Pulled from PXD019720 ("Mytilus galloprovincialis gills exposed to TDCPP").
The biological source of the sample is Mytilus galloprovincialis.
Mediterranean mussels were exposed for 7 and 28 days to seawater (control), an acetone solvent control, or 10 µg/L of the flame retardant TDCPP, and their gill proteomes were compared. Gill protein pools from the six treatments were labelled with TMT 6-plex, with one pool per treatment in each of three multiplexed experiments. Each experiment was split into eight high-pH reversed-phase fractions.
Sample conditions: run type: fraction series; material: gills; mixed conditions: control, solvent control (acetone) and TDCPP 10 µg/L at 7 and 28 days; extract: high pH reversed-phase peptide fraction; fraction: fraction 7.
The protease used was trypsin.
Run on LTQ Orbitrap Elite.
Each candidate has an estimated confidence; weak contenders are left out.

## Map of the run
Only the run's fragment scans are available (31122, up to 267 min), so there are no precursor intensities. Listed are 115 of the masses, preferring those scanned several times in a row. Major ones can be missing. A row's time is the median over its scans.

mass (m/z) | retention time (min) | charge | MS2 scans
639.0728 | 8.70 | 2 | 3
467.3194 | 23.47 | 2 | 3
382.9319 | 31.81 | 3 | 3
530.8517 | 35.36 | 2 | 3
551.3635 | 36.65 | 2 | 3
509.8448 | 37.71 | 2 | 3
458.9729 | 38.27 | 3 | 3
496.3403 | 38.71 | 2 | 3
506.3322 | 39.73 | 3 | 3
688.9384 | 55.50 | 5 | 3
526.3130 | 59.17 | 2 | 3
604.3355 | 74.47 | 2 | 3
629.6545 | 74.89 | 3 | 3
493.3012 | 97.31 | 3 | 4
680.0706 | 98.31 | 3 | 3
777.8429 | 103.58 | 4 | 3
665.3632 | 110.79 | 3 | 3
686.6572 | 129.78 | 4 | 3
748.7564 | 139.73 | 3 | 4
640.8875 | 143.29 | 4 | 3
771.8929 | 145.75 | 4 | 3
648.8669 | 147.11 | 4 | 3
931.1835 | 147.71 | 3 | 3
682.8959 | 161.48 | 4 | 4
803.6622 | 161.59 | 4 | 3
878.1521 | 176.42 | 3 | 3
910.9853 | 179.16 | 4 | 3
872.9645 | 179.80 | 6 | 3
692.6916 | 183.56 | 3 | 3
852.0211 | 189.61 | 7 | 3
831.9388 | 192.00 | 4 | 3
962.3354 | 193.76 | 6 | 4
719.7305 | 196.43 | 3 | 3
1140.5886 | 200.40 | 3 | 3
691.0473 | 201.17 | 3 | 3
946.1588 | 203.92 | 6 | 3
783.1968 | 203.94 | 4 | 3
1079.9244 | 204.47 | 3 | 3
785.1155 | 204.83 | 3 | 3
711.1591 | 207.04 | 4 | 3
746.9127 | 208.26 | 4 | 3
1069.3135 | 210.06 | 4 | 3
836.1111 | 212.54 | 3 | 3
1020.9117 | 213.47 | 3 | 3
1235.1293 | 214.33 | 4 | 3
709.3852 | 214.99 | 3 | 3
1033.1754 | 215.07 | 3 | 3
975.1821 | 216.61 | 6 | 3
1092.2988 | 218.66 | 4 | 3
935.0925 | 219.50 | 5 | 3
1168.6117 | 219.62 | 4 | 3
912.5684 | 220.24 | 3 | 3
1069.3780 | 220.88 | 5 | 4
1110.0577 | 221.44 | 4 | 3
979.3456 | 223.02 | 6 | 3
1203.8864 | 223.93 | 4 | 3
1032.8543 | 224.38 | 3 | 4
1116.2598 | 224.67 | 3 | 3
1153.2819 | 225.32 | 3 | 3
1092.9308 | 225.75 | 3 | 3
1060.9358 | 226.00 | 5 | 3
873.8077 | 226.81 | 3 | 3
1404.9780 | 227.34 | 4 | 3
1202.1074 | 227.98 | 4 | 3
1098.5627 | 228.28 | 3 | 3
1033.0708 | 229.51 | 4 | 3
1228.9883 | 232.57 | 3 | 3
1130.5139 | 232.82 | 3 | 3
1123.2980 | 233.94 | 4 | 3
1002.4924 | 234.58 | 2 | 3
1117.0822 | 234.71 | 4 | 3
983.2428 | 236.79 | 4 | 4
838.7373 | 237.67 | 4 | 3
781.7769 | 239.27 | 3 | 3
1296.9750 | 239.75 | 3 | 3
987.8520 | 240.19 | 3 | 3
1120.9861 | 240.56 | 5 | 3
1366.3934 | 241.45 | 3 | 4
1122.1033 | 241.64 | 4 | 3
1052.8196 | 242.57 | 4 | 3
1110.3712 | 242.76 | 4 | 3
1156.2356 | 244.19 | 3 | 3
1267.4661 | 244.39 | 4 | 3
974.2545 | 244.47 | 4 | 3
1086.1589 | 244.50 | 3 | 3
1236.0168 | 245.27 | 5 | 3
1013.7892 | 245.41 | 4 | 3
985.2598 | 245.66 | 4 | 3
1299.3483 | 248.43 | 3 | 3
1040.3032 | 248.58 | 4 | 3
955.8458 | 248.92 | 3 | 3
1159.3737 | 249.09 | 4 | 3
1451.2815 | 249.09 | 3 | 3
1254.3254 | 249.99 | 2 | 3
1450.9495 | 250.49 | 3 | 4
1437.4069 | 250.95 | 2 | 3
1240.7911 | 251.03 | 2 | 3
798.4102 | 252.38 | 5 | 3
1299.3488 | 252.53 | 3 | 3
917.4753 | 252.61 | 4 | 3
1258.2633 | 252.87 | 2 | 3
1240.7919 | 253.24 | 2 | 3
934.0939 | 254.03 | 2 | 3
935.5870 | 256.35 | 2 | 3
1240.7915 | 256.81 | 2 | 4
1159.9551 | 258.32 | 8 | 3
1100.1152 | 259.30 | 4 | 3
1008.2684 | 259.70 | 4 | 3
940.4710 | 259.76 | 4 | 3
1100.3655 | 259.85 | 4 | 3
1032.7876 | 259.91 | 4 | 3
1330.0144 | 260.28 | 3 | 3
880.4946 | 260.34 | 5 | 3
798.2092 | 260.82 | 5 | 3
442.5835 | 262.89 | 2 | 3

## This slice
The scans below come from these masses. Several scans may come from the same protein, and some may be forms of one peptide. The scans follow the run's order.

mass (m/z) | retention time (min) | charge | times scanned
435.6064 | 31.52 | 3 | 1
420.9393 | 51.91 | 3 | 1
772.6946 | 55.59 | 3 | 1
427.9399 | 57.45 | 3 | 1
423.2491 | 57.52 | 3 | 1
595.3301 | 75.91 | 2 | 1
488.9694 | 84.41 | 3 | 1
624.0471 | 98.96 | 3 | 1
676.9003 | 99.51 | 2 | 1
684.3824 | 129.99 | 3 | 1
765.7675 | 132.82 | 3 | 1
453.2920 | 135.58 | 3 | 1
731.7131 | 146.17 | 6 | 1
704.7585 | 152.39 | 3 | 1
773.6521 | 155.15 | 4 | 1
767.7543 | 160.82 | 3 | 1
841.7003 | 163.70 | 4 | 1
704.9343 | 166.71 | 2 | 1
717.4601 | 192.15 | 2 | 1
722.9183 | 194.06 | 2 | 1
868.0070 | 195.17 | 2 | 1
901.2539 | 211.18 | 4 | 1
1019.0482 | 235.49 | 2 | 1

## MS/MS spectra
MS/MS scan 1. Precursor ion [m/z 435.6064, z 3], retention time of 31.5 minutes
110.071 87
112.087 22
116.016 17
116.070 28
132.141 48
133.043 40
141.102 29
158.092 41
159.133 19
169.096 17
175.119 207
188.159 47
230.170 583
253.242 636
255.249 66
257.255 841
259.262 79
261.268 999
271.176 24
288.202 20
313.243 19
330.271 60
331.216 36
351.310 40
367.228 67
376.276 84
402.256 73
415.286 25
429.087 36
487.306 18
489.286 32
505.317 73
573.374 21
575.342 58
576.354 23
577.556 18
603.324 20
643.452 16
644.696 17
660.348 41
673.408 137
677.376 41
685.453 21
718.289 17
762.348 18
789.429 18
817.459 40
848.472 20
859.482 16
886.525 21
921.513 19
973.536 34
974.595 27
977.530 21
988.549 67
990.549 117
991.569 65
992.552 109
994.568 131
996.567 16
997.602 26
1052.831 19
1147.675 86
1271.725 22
Assignments: 112.087 is R-NH3 immonium, 158.092 is y1-NH3+, 175.119 is y1+, 230.170 is tag ion, 271.176 is y2-NH3+, 288.202 is y2+, 331.216 is b1+, 402.256 is b2+, 489.286 is b3+, 603.324 is b4+, 660.348 is b5+, 685.453 is y4-NH3+, 886.525 is y6-NH3+, 974.595 is y7+
Peptide candidates:
* (tmt)-TASNGK(tmt)LR	0.90

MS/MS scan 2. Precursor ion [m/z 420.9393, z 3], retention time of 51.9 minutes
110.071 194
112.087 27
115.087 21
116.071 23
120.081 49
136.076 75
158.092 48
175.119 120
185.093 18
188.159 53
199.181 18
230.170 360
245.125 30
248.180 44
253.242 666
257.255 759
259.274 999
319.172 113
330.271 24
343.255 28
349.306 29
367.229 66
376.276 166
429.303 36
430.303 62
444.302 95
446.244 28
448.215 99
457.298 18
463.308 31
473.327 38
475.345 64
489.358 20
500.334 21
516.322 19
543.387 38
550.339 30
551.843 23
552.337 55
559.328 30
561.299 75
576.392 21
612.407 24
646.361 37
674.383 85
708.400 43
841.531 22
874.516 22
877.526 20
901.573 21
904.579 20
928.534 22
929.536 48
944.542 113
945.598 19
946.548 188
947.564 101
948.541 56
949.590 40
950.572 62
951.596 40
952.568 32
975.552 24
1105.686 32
Assignments: 112.087 is R-NH3 immonium, 158.092 is y1-NH3+, 175.119 is y1+, 230.170 is tag ion, 245.125 is y2-NH3+, 319.172 is y3+, 448.215 is y4+, 463.308 is b4-NH3++, 500.334 is b5++, 561.299 is y5+, 674.383 is y6+
Peptide candidates:
* (tmt)-K(tmt)LIEGSR	0.90

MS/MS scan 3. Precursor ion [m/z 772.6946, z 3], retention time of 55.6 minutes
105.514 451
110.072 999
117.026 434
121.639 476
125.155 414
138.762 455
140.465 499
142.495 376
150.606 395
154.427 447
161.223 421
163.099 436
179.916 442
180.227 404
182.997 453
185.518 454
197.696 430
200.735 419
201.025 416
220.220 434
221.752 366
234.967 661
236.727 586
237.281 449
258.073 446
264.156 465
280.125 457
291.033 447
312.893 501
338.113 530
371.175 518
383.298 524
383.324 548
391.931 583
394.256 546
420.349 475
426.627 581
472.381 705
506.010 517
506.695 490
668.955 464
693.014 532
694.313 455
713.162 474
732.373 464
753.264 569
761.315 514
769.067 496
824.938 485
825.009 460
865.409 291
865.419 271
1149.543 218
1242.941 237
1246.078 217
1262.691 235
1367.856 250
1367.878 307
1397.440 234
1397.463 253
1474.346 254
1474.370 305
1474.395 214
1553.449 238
Assignments: 110.072 is H immonium, 732.373 is b6+, 865.419 is y8+
Peptide candidates:
* (tmt)-SPSGSSYSGSSTHSAGTWSTR	0.60

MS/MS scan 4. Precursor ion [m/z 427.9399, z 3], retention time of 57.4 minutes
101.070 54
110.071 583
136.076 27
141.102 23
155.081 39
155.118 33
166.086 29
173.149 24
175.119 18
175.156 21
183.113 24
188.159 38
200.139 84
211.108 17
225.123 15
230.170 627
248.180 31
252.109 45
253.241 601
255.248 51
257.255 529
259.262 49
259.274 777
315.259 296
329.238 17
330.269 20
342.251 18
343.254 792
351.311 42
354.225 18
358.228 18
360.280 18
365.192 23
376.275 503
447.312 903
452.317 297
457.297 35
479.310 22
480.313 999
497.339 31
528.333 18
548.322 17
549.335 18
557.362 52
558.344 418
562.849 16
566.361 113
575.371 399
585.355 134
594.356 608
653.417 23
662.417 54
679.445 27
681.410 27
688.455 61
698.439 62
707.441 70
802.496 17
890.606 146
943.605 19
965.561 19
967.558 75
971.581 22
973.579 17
Assignments: 101.070 is Q immonium, 110.071 is H immonium, 230.170 is tag ion, 252.109 is int(HN), 315.259 is a1+, 343.254 is b1+, 354.225 is b4++, 365.192 is int(HNL), 376.275 is y1+, 447.312 is y2+, 452.317 is a2+, 480.313 is b2+, 557.362 is y3-H2O+, 558.344 is y3-NH3+, 566.361 is a3+, 575.371 is y3+, 594.356 is b3+, 679.445 is a4+, 688.455 is y4+, 707.441 is b4+, 802.496 is y5+
Peptide candidates:
* (tmt)-LHNLQAK(tmt)	0.99

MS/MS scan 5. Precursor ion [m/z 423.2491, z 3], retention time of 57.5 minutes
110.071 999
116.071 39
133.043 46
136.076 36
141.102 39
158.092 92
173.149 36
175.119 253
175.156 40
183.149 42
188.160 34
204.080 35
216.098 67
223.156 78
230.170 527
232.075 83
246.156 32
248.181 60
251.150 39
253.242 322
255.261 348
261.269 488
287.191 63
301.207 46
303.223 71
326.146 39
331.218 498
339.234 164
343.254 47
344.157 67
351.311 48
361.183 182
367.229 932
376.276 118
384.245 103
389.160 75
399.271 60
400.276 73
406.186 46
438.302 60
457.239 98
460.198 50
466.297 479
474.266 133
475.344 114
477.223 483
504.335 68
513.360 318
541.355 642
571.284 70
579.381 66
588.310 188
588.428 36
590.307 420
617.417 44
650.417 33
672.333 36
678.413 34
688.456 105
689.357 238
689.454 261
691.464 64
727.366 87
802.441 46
Assignments: 110.071 is H immonium, 158.092 is y1-NH3+, 175.119 is y1+, 230.170 is tag ion, 339.234 is a1+, 344.157 is y3-NH3+, 361.183 is y3+, 367.229 is b1+, 438.302 is a2+, 457.239 is y4-NH3+, 466.297 is b2+, 474.266 is y4+, 571.284 is y5-NH3+, 579.381 is b3+, 588.310 is y5+, 672.333 is y6-NH3+, 689.357 is y6+, 802.441 is y7+
Peptide candidates:
* (tmt)-HVLTNLGER	0.99

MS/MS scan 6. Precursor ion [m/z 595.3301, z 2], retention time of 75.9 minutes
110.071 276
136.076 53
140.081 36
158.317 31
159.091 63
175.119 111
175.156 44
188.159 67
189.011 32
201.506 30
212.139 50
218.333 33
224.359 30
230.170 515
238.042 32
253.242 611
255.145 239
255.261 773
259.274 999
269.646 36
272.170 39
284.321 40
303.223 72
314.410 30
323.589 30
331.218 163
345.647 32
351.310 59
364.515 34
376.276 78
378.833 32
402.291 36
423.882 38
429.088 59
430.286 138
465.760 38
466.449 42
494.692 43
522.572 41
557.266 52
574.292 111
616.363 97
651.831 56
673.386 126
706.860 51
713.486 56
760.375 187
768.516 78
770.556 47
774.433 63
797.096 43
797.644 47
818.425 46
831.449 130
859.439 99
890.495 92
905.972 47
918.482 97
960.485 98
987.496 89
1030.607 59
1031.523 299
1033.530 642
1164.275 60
Assignments: 159.091 is W immonium, 175.119 is y1+, 230.170 is tag ion, 255.145 is y2-NH3+, 272.170 is y2+, 303.223 is a1+, 331.218 is b1+, 402.291 is a2+, 430.286 is b2+, 557.266 is y6-NH3+, 574.292 is y6+, 616.363 is b3+, 673.386 is b4+, 760.375 is y7+, 774.433 is b5+, 831.449 is b6+, 859.439 is y8+, 890.495 is a7+, 918.482 is b7+
Peptide candidates:
* (tmt)-TVWGTGSPR	0.99

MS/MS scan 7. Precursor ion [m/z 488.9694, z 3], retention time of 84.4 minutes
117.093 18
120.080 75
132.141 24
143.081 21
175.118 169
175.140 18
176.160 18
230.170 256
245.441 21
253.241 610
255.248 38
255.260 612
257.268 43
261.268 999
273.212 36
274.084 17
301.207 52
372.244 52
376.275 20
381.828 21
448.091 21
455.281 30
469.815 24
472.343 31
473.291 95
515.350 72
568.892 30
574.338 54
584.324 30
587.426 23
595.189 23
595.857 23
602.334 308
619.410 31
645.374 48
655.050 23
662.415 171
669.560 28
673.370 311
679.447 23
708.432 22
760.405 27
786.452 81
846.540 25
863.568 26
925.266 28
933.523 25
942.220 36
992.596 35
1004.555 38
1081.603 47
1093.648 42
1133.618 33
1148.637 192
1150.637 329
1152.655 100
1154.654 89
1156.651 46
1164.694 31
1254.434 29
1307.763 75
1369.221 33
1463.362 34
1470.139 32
Assignments: 120.080 is F immonium, 175.118 is y1+, 230.170 is tag ion, 273.212 is a1+, 301.207 is b1+, 372.244 is b2+, 455.281 is b3-H2O+, 473.291 is b3+, 515.350 is y2-NH3+, 574.338 is y8-NH3++, 584.324 is b4-H2O+, 602.334 is b4+, 645.374 is a5+, 662.415 is y3-NH3+, 673.370 is b5+, 679.447 is y3+, 786.452 is b6+, 846.540 is y5-NH3+, 863.568 is y5+, 933.523 is b7+, 1093.648 is y7+, 1164.694 is y8+
Peptide candidates:
* (tmt)-AATEAIFK(tmt)R	0.99

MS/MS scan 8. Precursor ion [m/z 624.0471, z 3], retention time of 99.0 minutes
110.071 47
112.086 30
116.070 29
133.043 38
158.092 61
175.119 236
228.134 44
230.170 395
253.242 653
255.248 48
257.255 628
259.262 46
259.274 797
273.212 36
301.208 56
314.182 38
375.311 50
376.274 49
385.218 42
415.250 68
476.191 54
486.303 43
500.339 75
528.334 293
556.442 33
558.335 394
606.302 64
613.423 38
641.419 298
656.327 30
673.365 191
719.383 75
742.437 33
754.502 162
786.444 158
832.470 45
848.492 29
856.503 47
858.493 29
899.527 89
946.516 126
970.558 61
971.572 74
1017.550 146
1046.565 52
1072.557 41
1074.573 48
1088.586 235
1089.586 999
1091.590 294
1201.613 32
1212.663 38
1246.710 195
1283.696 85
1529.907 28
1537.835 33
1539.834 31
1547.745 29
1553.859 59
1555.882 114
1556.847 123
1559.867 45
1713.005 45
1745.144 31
Assignments: 112.086 is R-NH3 immonium, 158.092 is y1-NH3+, 175.119 is y1+, 230.170 is tag ion, 314.182 is y3-NH3+, 385.218 is y4-NH3+, 486.303 is b5++, 558.335 is y6+, 656.327 is y7-NH3+, 673.365 is y7+, 754.502 is b3-H2O+, 786.444 is y8+, 899.527 is y9+, 970.558 is y10+, 1212.663 is y12+, 1283.696 is y13+
Peptide candidates:
* (tmt)-K(tmt)ANQALIN(deam)GVAGVR	0.99

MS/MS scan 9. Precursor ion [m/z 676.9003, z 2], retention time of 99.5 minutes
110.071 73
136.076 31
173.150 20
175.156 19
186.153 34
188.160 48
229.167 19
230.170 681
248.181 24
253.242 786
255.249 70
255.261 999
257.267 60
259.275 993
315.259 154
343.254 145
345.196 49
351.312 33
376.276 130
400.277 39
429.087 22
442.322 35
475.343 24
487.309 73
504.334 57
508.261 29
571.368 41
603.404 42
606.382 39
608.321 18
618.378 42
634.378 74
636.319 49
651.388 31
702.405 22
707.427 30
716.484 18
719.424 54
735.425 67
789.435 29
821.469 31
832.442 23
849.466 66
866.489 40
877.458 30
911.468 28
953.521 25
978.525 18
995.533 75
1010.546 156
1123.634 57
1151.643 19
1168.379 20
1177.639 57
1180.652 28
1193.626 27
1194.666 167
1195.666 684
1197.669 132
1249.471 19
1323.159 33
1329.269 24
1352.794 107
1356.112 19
Assignments: 230.170 is tag ion, 315.259 is a1+, 343.254 is b1+, 376.276 is y1+, 400.277 is b2+, 487.309 is b3+, 504.334 is y2+, 606.382 is a4+, 618.378 is y3+, 634.378 is b4+, 702.405 is y4-NH3+, 707.427 is a5+, 719.424 is y4+, 735.425 is b5+, 821.469 is a6+, 832.442 is b6-NH3+, 849.466 is b6+, 866.489 is y5+, 953.521 is y6+, 1010.546 is y7+, 1352.794 is precursor+
Peptide candidates:
* (tmt)-LGSFTNQK(tmt)	0.99

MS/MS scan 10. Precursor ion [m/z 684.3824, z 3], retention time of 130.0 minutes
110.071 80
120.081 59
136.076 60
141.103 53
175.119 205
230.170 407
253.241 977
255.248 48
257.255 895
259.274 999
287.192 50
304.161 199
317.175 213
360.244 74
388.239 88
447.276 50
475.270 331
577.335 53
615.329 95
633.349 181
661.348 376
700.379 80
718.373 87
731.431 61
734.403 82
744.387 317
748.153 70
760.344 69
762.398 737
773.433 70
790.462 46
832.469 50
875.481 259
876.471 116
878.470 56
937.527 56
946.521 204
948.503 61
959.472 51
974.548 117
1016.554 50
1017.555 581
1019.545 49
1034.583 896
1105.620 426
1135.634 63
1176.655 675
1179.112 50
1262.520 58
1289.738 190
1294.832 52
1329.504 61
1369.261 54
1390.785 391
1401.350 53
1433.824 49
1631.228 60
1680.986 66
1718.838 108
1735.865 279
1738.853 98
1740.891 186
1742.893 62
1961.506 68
Assignments: 120.081 is F immonium, 175.119 is y1+, 230.170 is tag ion, 287.192 is b1+, 304.161 is y2+, 360.244 is a2+, 388.239 is b2+, 447.276 is a3+, 475.270 is b3+, 661.348 is b4+, 731.431 is int(PFK(tmt)E), 734.403 is a5+, 744.387 is b5-H2O+, 762.398 is b5+, 773.433 is y4-NH3+, 790.462 is y4+, 875.481 is b6+, 937.527 is y5+, 946.521 is b7+, 1017.555 is b8+, 1034.583 is y6+, 1105.620 is y7+, 1176.655 is y8+, 1289.738 is y9+, 1390.785 is y10+
Peptide candidates:
* (tmt)-GTSWTLAAPFK(tmt)EER	0.99

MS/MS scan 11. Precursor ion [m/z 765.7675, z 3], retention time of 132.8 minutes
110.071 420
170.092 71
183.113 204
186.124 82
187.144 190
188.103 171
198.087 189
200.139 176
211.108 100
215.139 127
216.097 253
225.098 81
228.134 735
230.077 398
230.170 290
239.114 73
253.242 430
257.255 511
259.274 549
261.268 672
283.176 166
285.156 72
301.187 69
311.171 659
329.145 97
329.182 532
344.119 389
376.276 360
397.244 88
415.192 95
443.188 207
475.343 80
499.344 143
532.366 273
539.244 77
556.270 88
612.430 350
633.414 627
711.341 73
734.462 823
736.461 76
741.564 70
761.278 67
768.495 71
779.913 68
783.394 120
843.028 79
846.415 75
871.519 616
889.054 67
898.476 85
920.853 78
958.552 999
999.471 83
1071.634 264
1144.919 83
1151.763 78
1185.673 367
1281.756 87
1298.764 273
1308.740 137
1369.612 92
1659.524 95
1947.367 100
Assignments: 110.071 is H immonium, 187.144 is int(TL-CO), 188.103 is int(NT-CO), 198.087 is int(NT-H2O), 200.139 is a2+, 211.108 is b2-NH3+, 215.139 is int(TL), 216.097 is int(NT), 225.098 is int(SH), 228.134 is b2+, 230.077 is int(ND), 230.170 is tag ion, 239.114 is int(HT), 301.187 is a3+, 311.171 is b3-H2O+, 329.145 is int(DNV), 329.182 is b3+, 344.119 is int(NDN), 376.276 is y1+, 443.188 is int(NDNV), 475.343 is y2+, 532.366 is y3+, 633.414 is y4+, 734.462 is y5+, 871.519 is y6+, 958.552 is y7+, 1071.634 is y8+, 1185.673 is y9+, 1298.764 is y10+
Peptide candidates:
* INTLINDNVLNISHTTGVK(tmt)	0.99

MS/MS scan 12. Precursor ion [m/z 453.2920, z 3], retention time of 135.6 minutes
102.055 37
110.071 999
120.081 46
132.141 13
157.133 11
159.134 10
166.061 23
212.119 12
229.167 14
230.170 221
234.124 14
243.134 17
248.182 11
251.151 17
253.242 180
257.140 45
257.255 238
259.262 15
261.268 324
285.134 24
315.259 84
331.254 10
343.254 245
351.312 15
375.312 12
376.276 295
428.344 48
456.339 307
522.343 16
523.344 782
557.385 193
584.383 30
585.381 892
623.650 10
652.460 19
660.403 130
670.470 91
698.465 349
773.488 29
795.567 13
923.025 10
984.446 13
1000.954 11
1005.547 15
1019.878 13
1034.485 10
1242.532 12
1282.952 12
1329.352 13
Assignments: 102.055 is E immonium, 110.071 is H immonium, 120.081 is F immonium, 230.170 is tag ion, 243.134 is int(LE), 251.151 is int(LH), 257.140 is int(HF-CO), 285.134 is int(HF), 315.259 is a1+, 343.254 is b1+, 376.276 is y1+, 428.344 is a2+, 456.339 is b2+, 523.344 is y2+, 557.385 is a3+, 585.381 is b3+, 660.403 is y3+, 670.470 is a4+, 698.465 is b4+, 773.488 is y4+
Peptide candidates:
* (tmt)-LLELHFK(tmt)	0.99

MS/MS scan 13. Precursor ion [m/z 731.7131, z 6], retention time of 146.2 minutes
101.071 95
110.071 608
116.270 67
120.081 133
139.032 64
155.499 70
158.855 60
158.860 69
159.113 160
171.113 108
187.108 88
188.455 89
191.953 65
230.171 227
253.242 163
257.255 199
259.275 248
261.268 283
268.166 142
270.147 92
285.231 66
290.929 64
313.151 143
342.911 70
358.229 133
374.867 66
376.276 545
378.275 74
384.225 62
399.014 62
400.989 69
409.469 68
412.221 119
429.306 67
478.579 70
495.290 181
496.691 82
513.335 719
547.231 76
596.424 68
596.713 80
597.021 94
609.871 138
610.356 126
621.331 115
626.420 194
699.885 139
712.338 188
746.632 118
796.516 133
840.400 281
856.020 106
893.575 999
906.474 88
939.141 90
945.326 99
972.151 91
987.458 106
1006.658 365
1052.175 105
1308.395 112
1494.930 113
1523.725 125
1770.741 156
Assignments: 101.071 is Q immonium, 110.071 is H immonium, 120.081 is F immonium, 159.113 is int(SV-CO), 171.113 is int(GL), 187.108 is int(SV), 230.171 is tag ion, 268.166 is int(LPG), 313.151 is int(PTN), 358.229 is b1+, 376.276 is y1+, 412.221 is int(VPTN), 495.290 is b2+, 513.335 is y2+, 626.420 is y3+, 712.338 is b4+, 796.516 is y5+, 840.400 is b5+, 893.575 is y6+, 987.458 is b6+, 1006.658 is y7+
Peptide candidates:
* (tmt)-QHGC(cam)QFTSVVPTNVYGPHDNFNLEDGHVLPGLIHK(tmt)	0.90

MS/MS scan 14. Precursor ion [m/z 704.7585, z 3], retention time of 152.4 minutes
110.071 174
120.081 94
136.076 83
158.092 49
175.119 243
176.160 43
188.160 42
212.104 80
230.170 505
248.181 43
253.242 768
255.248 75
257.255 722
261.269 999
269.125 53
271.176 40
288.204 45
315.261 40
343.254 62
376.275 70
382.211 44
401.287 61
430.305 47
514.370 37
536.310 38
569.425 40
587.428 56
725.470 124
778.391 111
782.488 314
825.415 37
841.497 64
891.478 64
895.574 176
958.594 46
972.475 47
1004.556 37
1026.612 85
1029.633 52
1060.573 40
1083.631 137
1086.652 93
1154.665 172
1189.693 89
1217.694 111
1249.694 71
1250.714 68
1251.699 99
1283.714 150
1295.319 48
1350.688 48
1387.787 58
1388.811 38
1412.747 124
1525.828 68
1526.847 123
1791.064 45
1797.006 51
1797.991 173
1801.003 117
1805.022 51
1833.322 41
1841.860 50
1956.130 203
Assignments: 158.092 is y1-NH3+, 175.119 is y1+, 230.170 is tag ion, 269.125 is int(GPN), 271.176 is y2-NH3+, 288.204 is y2+, 382.211 is int(LGPN), 401.287 is y3+, 514.370 is y4+, 587.428 is b1+, 725.470 is y6+, 782.488 is y7+, 895.574 is y8+, 958.594 is b4+, 1026.612 is y9+, 1029.633 is b5+, 1083.631 is y10+, 1086.652 is b6+, 1154.665 is y11+, 1189.693 is a7+, 1217.694 is b7+, 1283.714 is y12+, 1387.787 is b9+, 1412.747 is y13+, 1525.828 is y14+
Peptide candidates:
* (tmt)-K(tmt)LEEAGMLGPNILLR	0.99

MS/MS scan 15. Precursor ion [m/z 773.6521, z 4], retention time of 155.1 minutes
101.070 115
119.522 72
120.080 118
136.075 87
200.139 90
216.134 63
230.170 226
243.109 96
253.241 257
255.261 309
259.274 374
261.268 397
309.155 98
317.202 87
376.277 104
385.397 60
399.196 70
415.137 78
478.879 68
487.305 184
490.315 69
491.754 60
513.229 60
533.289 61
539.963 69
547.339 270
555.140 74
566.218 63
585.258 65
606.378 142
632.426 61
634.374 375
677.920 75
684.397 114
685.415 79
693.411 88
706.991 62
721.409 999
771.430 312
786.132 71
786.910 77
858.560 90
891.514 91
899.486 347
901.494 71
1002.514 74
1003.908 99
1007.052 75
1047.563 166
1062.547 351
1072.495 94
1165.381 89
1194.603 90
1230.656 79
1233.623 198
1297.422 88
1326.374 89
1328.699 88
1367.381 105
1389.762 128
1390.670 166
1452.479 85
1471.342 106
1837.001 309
Assignments: 101.070 is Q immonium, 120.080 is F immonium, 136.075 is Y immonium, 230.170 is tag ion, 243.109 is int(QN), 317.202 is b1+, 376.277 is y1+, 487.305 is b3+, 490.315 is y2+, 513.229 is int(PTQAD), 547.339 is y3+, 606.378 is a4+, 634.374 is b4+, 684.397 is y4+, 693.411 is a5+, 721.409 is b5+, 771.430 is y5+, 899.486 is y7+, 901.494 is b7-H2O+, 1047.563 is b8+, 1062.547 is y8+, 1233.623 is b10+, 1328.699 is b11-H2O+, 1390.670 is y11+
Peptide candidates:
* (tmt)-SIGFSPTQADLQNIAQEYGASHGNK(tmt)	0.99

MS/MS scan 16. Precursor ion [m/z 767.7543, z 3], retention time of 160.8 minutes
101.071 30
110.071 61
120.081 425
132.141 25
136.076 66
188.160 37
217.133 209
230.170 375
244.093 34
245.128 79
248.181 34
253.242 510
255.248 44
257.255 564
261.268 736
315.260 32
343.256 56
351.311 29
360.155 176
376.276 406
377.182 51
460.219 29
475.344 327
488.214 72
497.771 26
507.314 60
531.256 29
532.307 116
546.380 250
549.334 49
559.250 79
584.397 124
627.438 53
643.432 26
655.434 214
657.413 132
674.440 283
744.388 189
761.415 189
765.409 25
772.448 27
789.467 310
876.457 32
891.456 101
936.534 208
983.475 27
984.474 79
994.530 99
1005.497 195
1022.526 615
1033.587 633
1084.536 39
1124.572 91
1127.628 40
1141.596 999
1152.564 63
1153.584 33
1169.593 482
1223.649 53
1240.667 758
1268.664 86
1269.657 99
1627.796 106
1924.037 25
Assignments: 101.071 is Q immonium, 120.081 is F immonium, 136.076 is Y immonium, 217.133 is int(PF-CO), 230.170 is tag ion, 244.093 is int(DQ), 245.128 is int(PF), 360.155 is int(PDF), 376.276 is y1+, 475.344 is y2+, 488.214 is int(PFDQ), 532.307 is b2-NH3+, 546.380 is y3+, 549.334 is b2+, 559.250 is int(PFDQA), 657.413 is y4-NH3+, 674.440 is y4+, 744.388 is b4-NH3+, 761.415 is b4+, 789.467 is y5+, 891.456 is b5-NH3+, 936.534 is y6+, 994.530 is a6+, 1005.497 is b6-NH3+, 1022.526 is b6+, 1033.587 is y7+, 1141.596 is a7+, 1152.564 is b7-NH3+, 1169.593 is b7+, 1240.667 is a8+, 1268.664 is b8+, 1269.657 is b8+ M+1, 1627.796 is b11+
Peptide candidates:
* (tmt)-YRPDFNFVPFDQAVK(tmt)	0.99

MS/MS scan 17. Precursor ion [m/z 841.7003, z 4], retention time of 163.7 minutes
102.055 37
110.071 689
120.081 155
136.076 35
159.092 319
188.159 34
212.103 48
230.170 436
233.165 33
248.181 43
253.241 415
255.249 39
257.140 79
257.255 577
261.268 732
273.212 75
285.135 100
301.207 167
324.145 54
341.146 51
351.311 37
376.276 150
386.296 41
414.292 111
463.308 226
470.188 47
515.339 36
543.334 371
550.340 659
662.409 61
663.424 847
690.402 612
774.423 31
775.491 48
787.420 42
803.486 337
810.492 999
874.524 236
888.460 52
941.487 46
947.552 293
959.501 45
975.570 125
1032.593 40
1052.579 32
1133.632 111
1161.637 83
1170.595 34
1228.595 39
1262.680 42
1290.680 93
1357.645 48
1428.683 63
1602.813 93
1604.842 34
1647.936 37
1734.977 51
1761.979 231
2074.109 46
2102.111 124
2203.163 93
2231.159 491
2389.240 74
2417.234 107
Assignments: 102.055 is E immonium, 110.071 is H immonium, 120.081 is F immonium, 159.092 is W immonium, 212.103 is int(NP), 230.170 is tag ion, 257.140 is int(HF-CO), 273.212 is a1+, 285.135 is int(HF), 301.207 is b1+, 324.145 is int(WH), 341.146 is int(PNE), 376.276 is y1+, 386.296 is a2+, 414.292 is b2+, 463.308 is y2+, 470.188 is int(PNEE), 515.339 is a3+, 543.334 is b3+, 550.340 is y3+, 662.409 is a4+, 663.424 is y4+, 690.402 is b4+, 775.491 is a5+, 803.486 is b5+, 810.492 is y5+, 874.524 is b6+, 947.552 is y6+, 975.570 is b7+, 1032.593 is b8+, 1133.632 is y7+, 1161.637 is b9+, 1262.680 is y8+, 1290.680 is b10+, 1602.813 is y11+, 1647.936 is b11+, 1761.979 is b12+, 2074.109 is y13+, 2102.111 is b15+, 2203.163 is y14+, 2231.159 is b16+, 2389.240 is a17+, 2417.234 is b17+
Peptide candidates:
* (tmt)-AIEFIATGEEK(tmt)NPNEEWHFLSSK(tmt)	0.99

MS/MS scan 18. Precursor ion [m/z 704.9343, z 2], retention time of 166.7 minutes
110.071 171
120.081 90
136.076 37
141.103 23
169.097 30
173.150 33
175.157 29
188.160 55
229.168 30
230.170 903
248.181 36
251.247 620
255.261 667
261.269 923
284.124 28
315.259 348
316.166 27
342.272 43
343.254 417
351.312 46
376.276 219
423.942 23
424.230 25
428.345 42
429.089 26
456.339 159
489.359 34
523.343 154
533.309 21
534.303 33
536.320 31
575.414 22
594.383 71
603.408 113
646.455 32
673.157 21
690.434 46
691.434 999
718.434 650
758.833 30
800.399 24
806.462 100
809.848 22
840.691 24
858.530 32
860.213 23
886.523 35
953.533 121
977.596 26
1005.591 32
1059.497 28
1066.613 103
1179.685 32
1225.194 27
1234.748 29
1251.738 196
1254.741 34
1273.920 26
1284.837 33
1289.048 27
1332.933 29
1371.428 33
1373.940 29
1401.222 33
Assignments: 120.081 is F immonium, 141.103 is int(PA-CO), 169.097 is int(PA), 230.170 is tag ion, 284.124 is int(DPA), 315.259 is a1+, 316.166 is int(PAF), 343.254 is b1+, 376.276 is y1+, 428.345 is a2+, 456.339 is b2+, 523.343 is y2+, 575.414 is a3+, 594.383 is y3+, 603.408 is b3+, 691.434 is y4+, 718.434 is b4+, 806.462 is y5+, 858.530 is a6+, 886.523 is b6+, 953.533 is y6+, 1066.613 is y7+
Peptide candidates:
* (tmt)-IIFDPAFK(tmt)	0.99

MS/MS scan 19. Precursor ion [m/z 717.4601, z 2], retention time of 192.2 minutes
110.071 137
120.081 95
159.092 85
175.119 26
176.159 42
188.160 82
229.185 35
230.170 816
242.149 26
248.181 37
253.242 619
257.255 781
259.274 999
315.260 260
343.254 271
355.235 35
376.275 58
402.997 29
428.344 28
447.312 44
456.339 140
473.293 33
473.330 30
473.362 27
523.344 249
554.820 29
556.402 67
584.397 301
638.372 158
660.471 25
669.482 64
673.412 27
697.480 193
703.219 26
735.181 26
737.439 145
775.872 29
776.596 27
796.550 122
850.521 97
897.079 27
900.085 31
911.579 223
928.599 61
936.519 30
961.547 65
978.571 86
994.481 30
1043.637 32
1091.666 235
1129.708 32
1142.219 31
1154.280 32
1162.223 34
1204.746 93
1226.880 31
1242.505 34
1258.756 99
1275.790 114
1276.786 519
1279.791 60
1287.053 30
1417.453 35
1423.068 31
Assignments: 120.081 is F immonium, 230.170 is tag ion, 315.260 is a1+, 343.254 is b1+, 355.235 is int(LQL), 428.344 is a2+, 456.339 is b2+, 523.344 is y2+, 556.402 is a3+, 584.397 is b3+, 638.372 is y3+, 669.482 is a4+, 697.480 is b4+, 737.439 is y4+, 796.550 is b5+, 850.521 is y5+, 911.579 is b6+, 961.547 is y6-NH3+, 1091.666 is y7+
Peptide candidates:
* (tmt)-ILQLVDK(tmt)F	0.99

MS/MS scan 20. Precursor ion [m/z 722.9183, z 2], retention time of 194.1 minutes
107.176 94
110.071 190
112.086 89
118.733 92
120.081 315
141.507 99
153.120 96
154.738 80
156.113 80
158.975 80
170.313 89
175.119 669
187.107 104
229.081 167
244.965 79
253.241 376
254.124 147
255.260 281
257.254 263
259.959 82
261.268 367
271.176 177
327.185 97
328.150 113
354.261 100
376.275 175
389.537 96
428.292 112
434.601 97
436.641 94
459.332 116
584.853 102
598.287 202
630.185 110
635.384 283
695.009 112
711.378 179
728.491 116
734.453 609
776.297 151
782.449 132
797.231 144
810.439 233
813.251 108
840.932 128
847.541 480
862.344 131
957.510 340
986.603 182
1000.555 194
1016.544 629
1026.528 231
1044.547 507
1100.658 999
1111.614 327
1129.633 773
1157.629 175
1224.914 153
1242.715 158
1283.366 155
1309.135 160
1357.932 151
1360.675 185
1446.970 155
Assignments: 112.086 is R-NH3 immonium, 120.081 is F immonium, 175.119 is y1+, 229.081 is b2+, 271.176 is y2-NH3+, 328.150 is b3+, 598.287 is b5+, 635.384 is y5+, 711.378 is b6+, 734.453 is y6+, 782.449 is a7+, 810.439 is b7+, 847.541 is y7+, 957.510 is b8+, 986.603 is y8-NH3+, 1016.544 is a9+, 1026.528 is b9-H2O+, 1044.547 is b9+, 1100.658 is y9-NH3+, 1129.633 is a10+, 1157.629 is b10+
Peptide candidates:
* (ac)-ADVNRLVFSIIR	0.99

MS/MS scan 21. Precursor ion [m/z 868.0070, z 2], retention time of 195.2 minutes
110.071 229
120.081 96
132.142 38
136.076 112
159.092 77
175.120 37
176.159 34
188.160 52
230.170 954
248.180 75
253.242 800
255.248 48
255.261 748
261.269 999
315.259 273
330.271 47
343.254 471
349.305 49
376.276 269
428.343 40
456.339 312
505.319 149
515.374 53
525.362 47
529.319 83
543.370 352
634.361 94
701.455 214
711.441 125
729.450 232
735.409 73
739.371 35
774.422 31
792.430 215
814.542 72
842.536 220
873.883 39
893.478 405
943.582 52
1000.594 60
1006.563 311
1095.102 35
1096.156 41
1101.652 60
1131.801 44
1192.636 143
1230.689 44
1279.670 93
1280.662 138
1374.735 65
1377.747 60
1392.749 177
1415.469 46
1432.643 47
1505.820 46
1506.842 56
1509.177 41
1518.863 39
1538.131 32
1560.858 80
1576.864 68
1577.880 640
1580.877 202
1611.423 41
Assignments: 159.092 is W immonium, 230.170 is tag ion, 315.259 is a1+, 343.254 is b1+, 376.276 is y1+, 428.343 is a2+, 456.339 is b2+, 505.319 is y2+, 515.374 is a3+, 525.362 is b3-H2O+, 543.370 is b3+, 634.361 is y3+, 701.455 is a4+, 711.441 is b4-H2O+, 729.450 is b4+, 735.409 is y4+, 774.422 is y5-H2O+, 792.430 is y5+, 814.542 is a5+, 842.536 is b5+, 893.478 is y6+, 943.582 is b6+, 1006.563 is y7+, 1101.652 is b8+, 1192.636 is y8+, 1230.689 is b9+, 1279.670 is y9+, 1374.735 is y10-H2O+, 1392.749 is y10+
Peptide candidates:
* (tmt)-LLSWLTGTEEK(tmt)	0.99

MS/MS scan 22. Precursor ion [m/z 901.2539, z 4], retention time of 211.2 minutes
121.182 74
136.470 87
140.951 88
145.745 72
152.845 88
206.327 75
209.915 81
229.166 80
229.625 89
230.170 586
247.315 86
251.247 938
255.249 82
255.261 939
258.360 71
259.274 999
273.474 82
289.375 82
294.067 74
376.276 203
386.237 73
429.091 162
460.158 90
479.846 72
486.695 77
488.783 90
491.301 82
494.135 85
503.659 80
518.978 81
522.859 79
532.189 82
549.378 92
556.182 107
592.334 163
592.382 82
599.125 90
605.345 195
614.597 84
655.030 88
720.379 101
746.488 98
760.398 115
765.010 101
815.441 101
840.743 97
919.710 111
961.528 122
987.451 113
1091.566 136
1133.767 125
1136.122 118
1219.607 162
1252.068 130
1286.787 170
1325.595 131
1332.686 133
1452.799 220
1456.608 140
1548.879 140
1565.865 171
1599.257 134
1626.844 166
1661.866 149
Assignments: 230.170 is tag ion, 376.276 is y1+, 491.301 is y2+, 592.334 is b3+, 605.345 is y3+, 720.379 is b4+, 961.528 is b6+, 1219.607 is b8+, 1332.686 is b9+, 1452.799 is y8+, 1548.879 is y9-NH3+, 1565.865 is y9+
Peptide candidates:
* (tmt)-FSQQQLEELK(tmt)EAFIIFDK(tmt)DNDK(tmt)	0.90

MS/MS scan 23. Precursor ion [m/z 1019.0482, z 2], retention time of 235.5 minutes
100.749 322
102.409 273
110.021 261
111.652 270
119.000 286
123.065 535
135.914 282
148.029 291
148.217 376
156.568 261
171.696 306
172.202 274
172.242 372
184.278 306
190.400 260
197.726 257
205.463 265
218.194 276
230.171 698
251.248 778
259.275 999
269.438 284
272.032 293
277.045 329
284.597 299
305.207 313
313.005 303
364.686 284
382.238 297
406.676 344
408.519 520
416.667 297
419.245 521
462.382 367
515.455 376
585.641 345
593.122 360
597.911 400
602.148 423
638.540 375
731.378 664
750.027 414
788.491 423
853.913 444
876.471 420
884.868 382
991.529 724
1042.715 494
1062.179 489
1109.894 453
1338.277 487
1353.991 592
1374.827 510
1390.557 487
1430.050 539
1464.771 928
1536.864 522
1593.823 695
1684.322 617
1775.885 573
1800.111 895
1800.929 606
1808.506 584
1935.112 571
Assignments: 230.171 is tag ion, 419.245 is y3+, 731.378 is b5+, 991.529 is b7+, 1464.771 is y13+, 1593.823 is y14+
Peptide candidates:
* (tmt)-VDEASLFLLQASDMLR	0.90

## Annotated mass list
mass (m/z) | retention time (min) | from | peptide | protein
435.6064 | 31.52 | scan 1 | (tmt)-TASNGK(tmt)LR | GDP-L-fucose synthase (A0A8B6CCQ1)
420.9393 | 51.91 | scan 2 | (tmt)-K(tmt)LIEGSR | Vinculin (A0A8B6BJ49)
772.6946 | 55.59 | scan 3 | (tmt)-SPSGSSYSGSSTHSAGTWSTR (uncertain) | Dystonin (A0A8B6H9N8), if the peptide is right
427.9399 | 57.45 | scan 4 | (tmt)-LHNLQAK(tmt) | Vinculin (A0A8B6BJ49)
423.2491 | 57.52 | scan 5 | (tmt)-HVLTNLGER | Sulfhydryl light chain (A0A8B6HJD5)
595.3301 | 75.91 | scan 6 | (tmt)-TVWGTGSPR | GDP-L-fucose synthase (A0A8B6CCQ1)
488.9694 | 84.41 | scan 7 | (tmt)-AATEAIFK(tmt)R | GDP-L-fucose synthase (A0A8B6CCQ1)
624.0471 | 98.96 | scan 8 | (tmt)-K(tmt)ANQALIN(deam)GVAGVR | Vinculin (A0A8B6BJ49)
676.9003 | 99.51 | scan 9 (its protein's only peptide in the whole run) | (tmt)-LGSFTNQK(tmt) | NADPH-ferrihemoprotein reductase (A0A8B6F0F2) (rests on one peptide)
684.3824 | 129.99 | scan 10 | (tmt)-GTSWTLAAPFK(tmt)EER | Dynein axonemal heavy chain (A0A8B6GAC4)
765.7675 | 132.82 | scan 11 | INTLINDNVLNISHTTGVK(tmt) | GDP-L-fucose synthase (A0A8B6CCQ1)
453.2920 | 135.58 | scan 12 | (tmt)-LLELHFK(tmt) | Beta-catenin-like protein 1 (A0A8B6GV06)
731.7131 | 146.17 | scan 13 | (tmt)-QHGC(cam)QFTSVVPTNVYGPHDNFNLEDGHVLPGLIHK(tmt) | GDP-L-fucose synthase (A0A8B6CCQ1)
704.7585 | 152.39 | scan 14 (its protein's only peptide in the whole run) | (tmt)-K(tmt)LEEAGMLGPNILLR | A-kinase anchor protein 9 (A0A8B6F8E0) (rests on one peptide)
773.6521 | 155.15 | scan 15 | (tmt)-SIGFSPTQADLQNIAQEYGASHGNK(tmt) | Sulfhydryl light chain (A0A8B6HJD5)
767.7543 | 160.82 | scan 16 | (tmt)-YRPDFNFVPFDQAVK(tmt) | GDP-L-fucose synthase (A0A8B6CCQ1)
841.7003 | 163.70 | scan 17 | (tmt)-AIEFIATGEEK(tmt)NPNEEWHFLSSK(tmt) | GDP-L-fucose synthase (A0A8B6CCQ1)
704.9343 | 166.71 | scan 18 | (tmt)-IIFDPAFK(tmt) | Dynein axonemal heavy chain (A0A8B6GAC4)
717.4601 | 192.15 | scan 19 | (tmt)-ILQLVDK(tmt)F | Beta-catenin-like protein 1 (A0A8B6GV06)
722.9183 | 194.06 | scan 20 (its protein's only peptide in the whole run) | (ac)-ADVNRLVFSIIR | Small glutamine-rich tetratricopeptide repeat-containing protein alpha (A0A8B6BW66) (rests on one peptide)
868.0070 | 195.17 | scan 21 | (tmt)-LLSWLTGTEEK(tmt) | Dystonin (A0A8B6H9N8)
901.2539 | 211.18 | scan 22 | (tmt)-FSQQQLEELK(tmt)EAFIIFDK(tmt)DNDK(tmt) | Sulfhydryl light chain (A0A8B6HJD5)
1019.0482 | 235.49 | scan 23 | (tmt)-VDEASLFLLQASDMLR | Vinculin (A0A8B6BJ49)

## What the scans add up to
- Scans 1, 6, 7, 11, 13, 16 and 17: 7 peptides of GDP-L-fucose synthase (MGAL_10B027456, A0A8B6CCQ1). These scans cover residues 19-41, 49-57, 86-104, 157-191, 203-211, 280-287 and 289-303 of its 318 residues.
- Scans 2, 4, 8 and 23: 4 peptides of Vinculin (MGAL_10B058989, A0A8B6BJ49). These scans cover residues 80-95, 106-112, 472-478 and 712-725 of its 972 residues.
- Scans 5, 15 and 22: 3 peptides of Sulfhydryl light chain (MGAL_10B060942, A0A8B6HJD5). These scans cover residues 4-25, 38-62 and 108-116 of its 254 residues.
- Scans 10 and 18: 2 peptides of Dynein axonemal heavy chain (MGAL_10B087308, A0A8B6GAC4). These scans cover residues 54-67 and 445-452 of its 722 residues.
- Scans 12 and 19: 2 peptides of Beta-catenin-like protein 1 (MGAL_10B085775, A0A8B6GV06). These scans cover residues 444-450 and 557-564 of its 564 residues.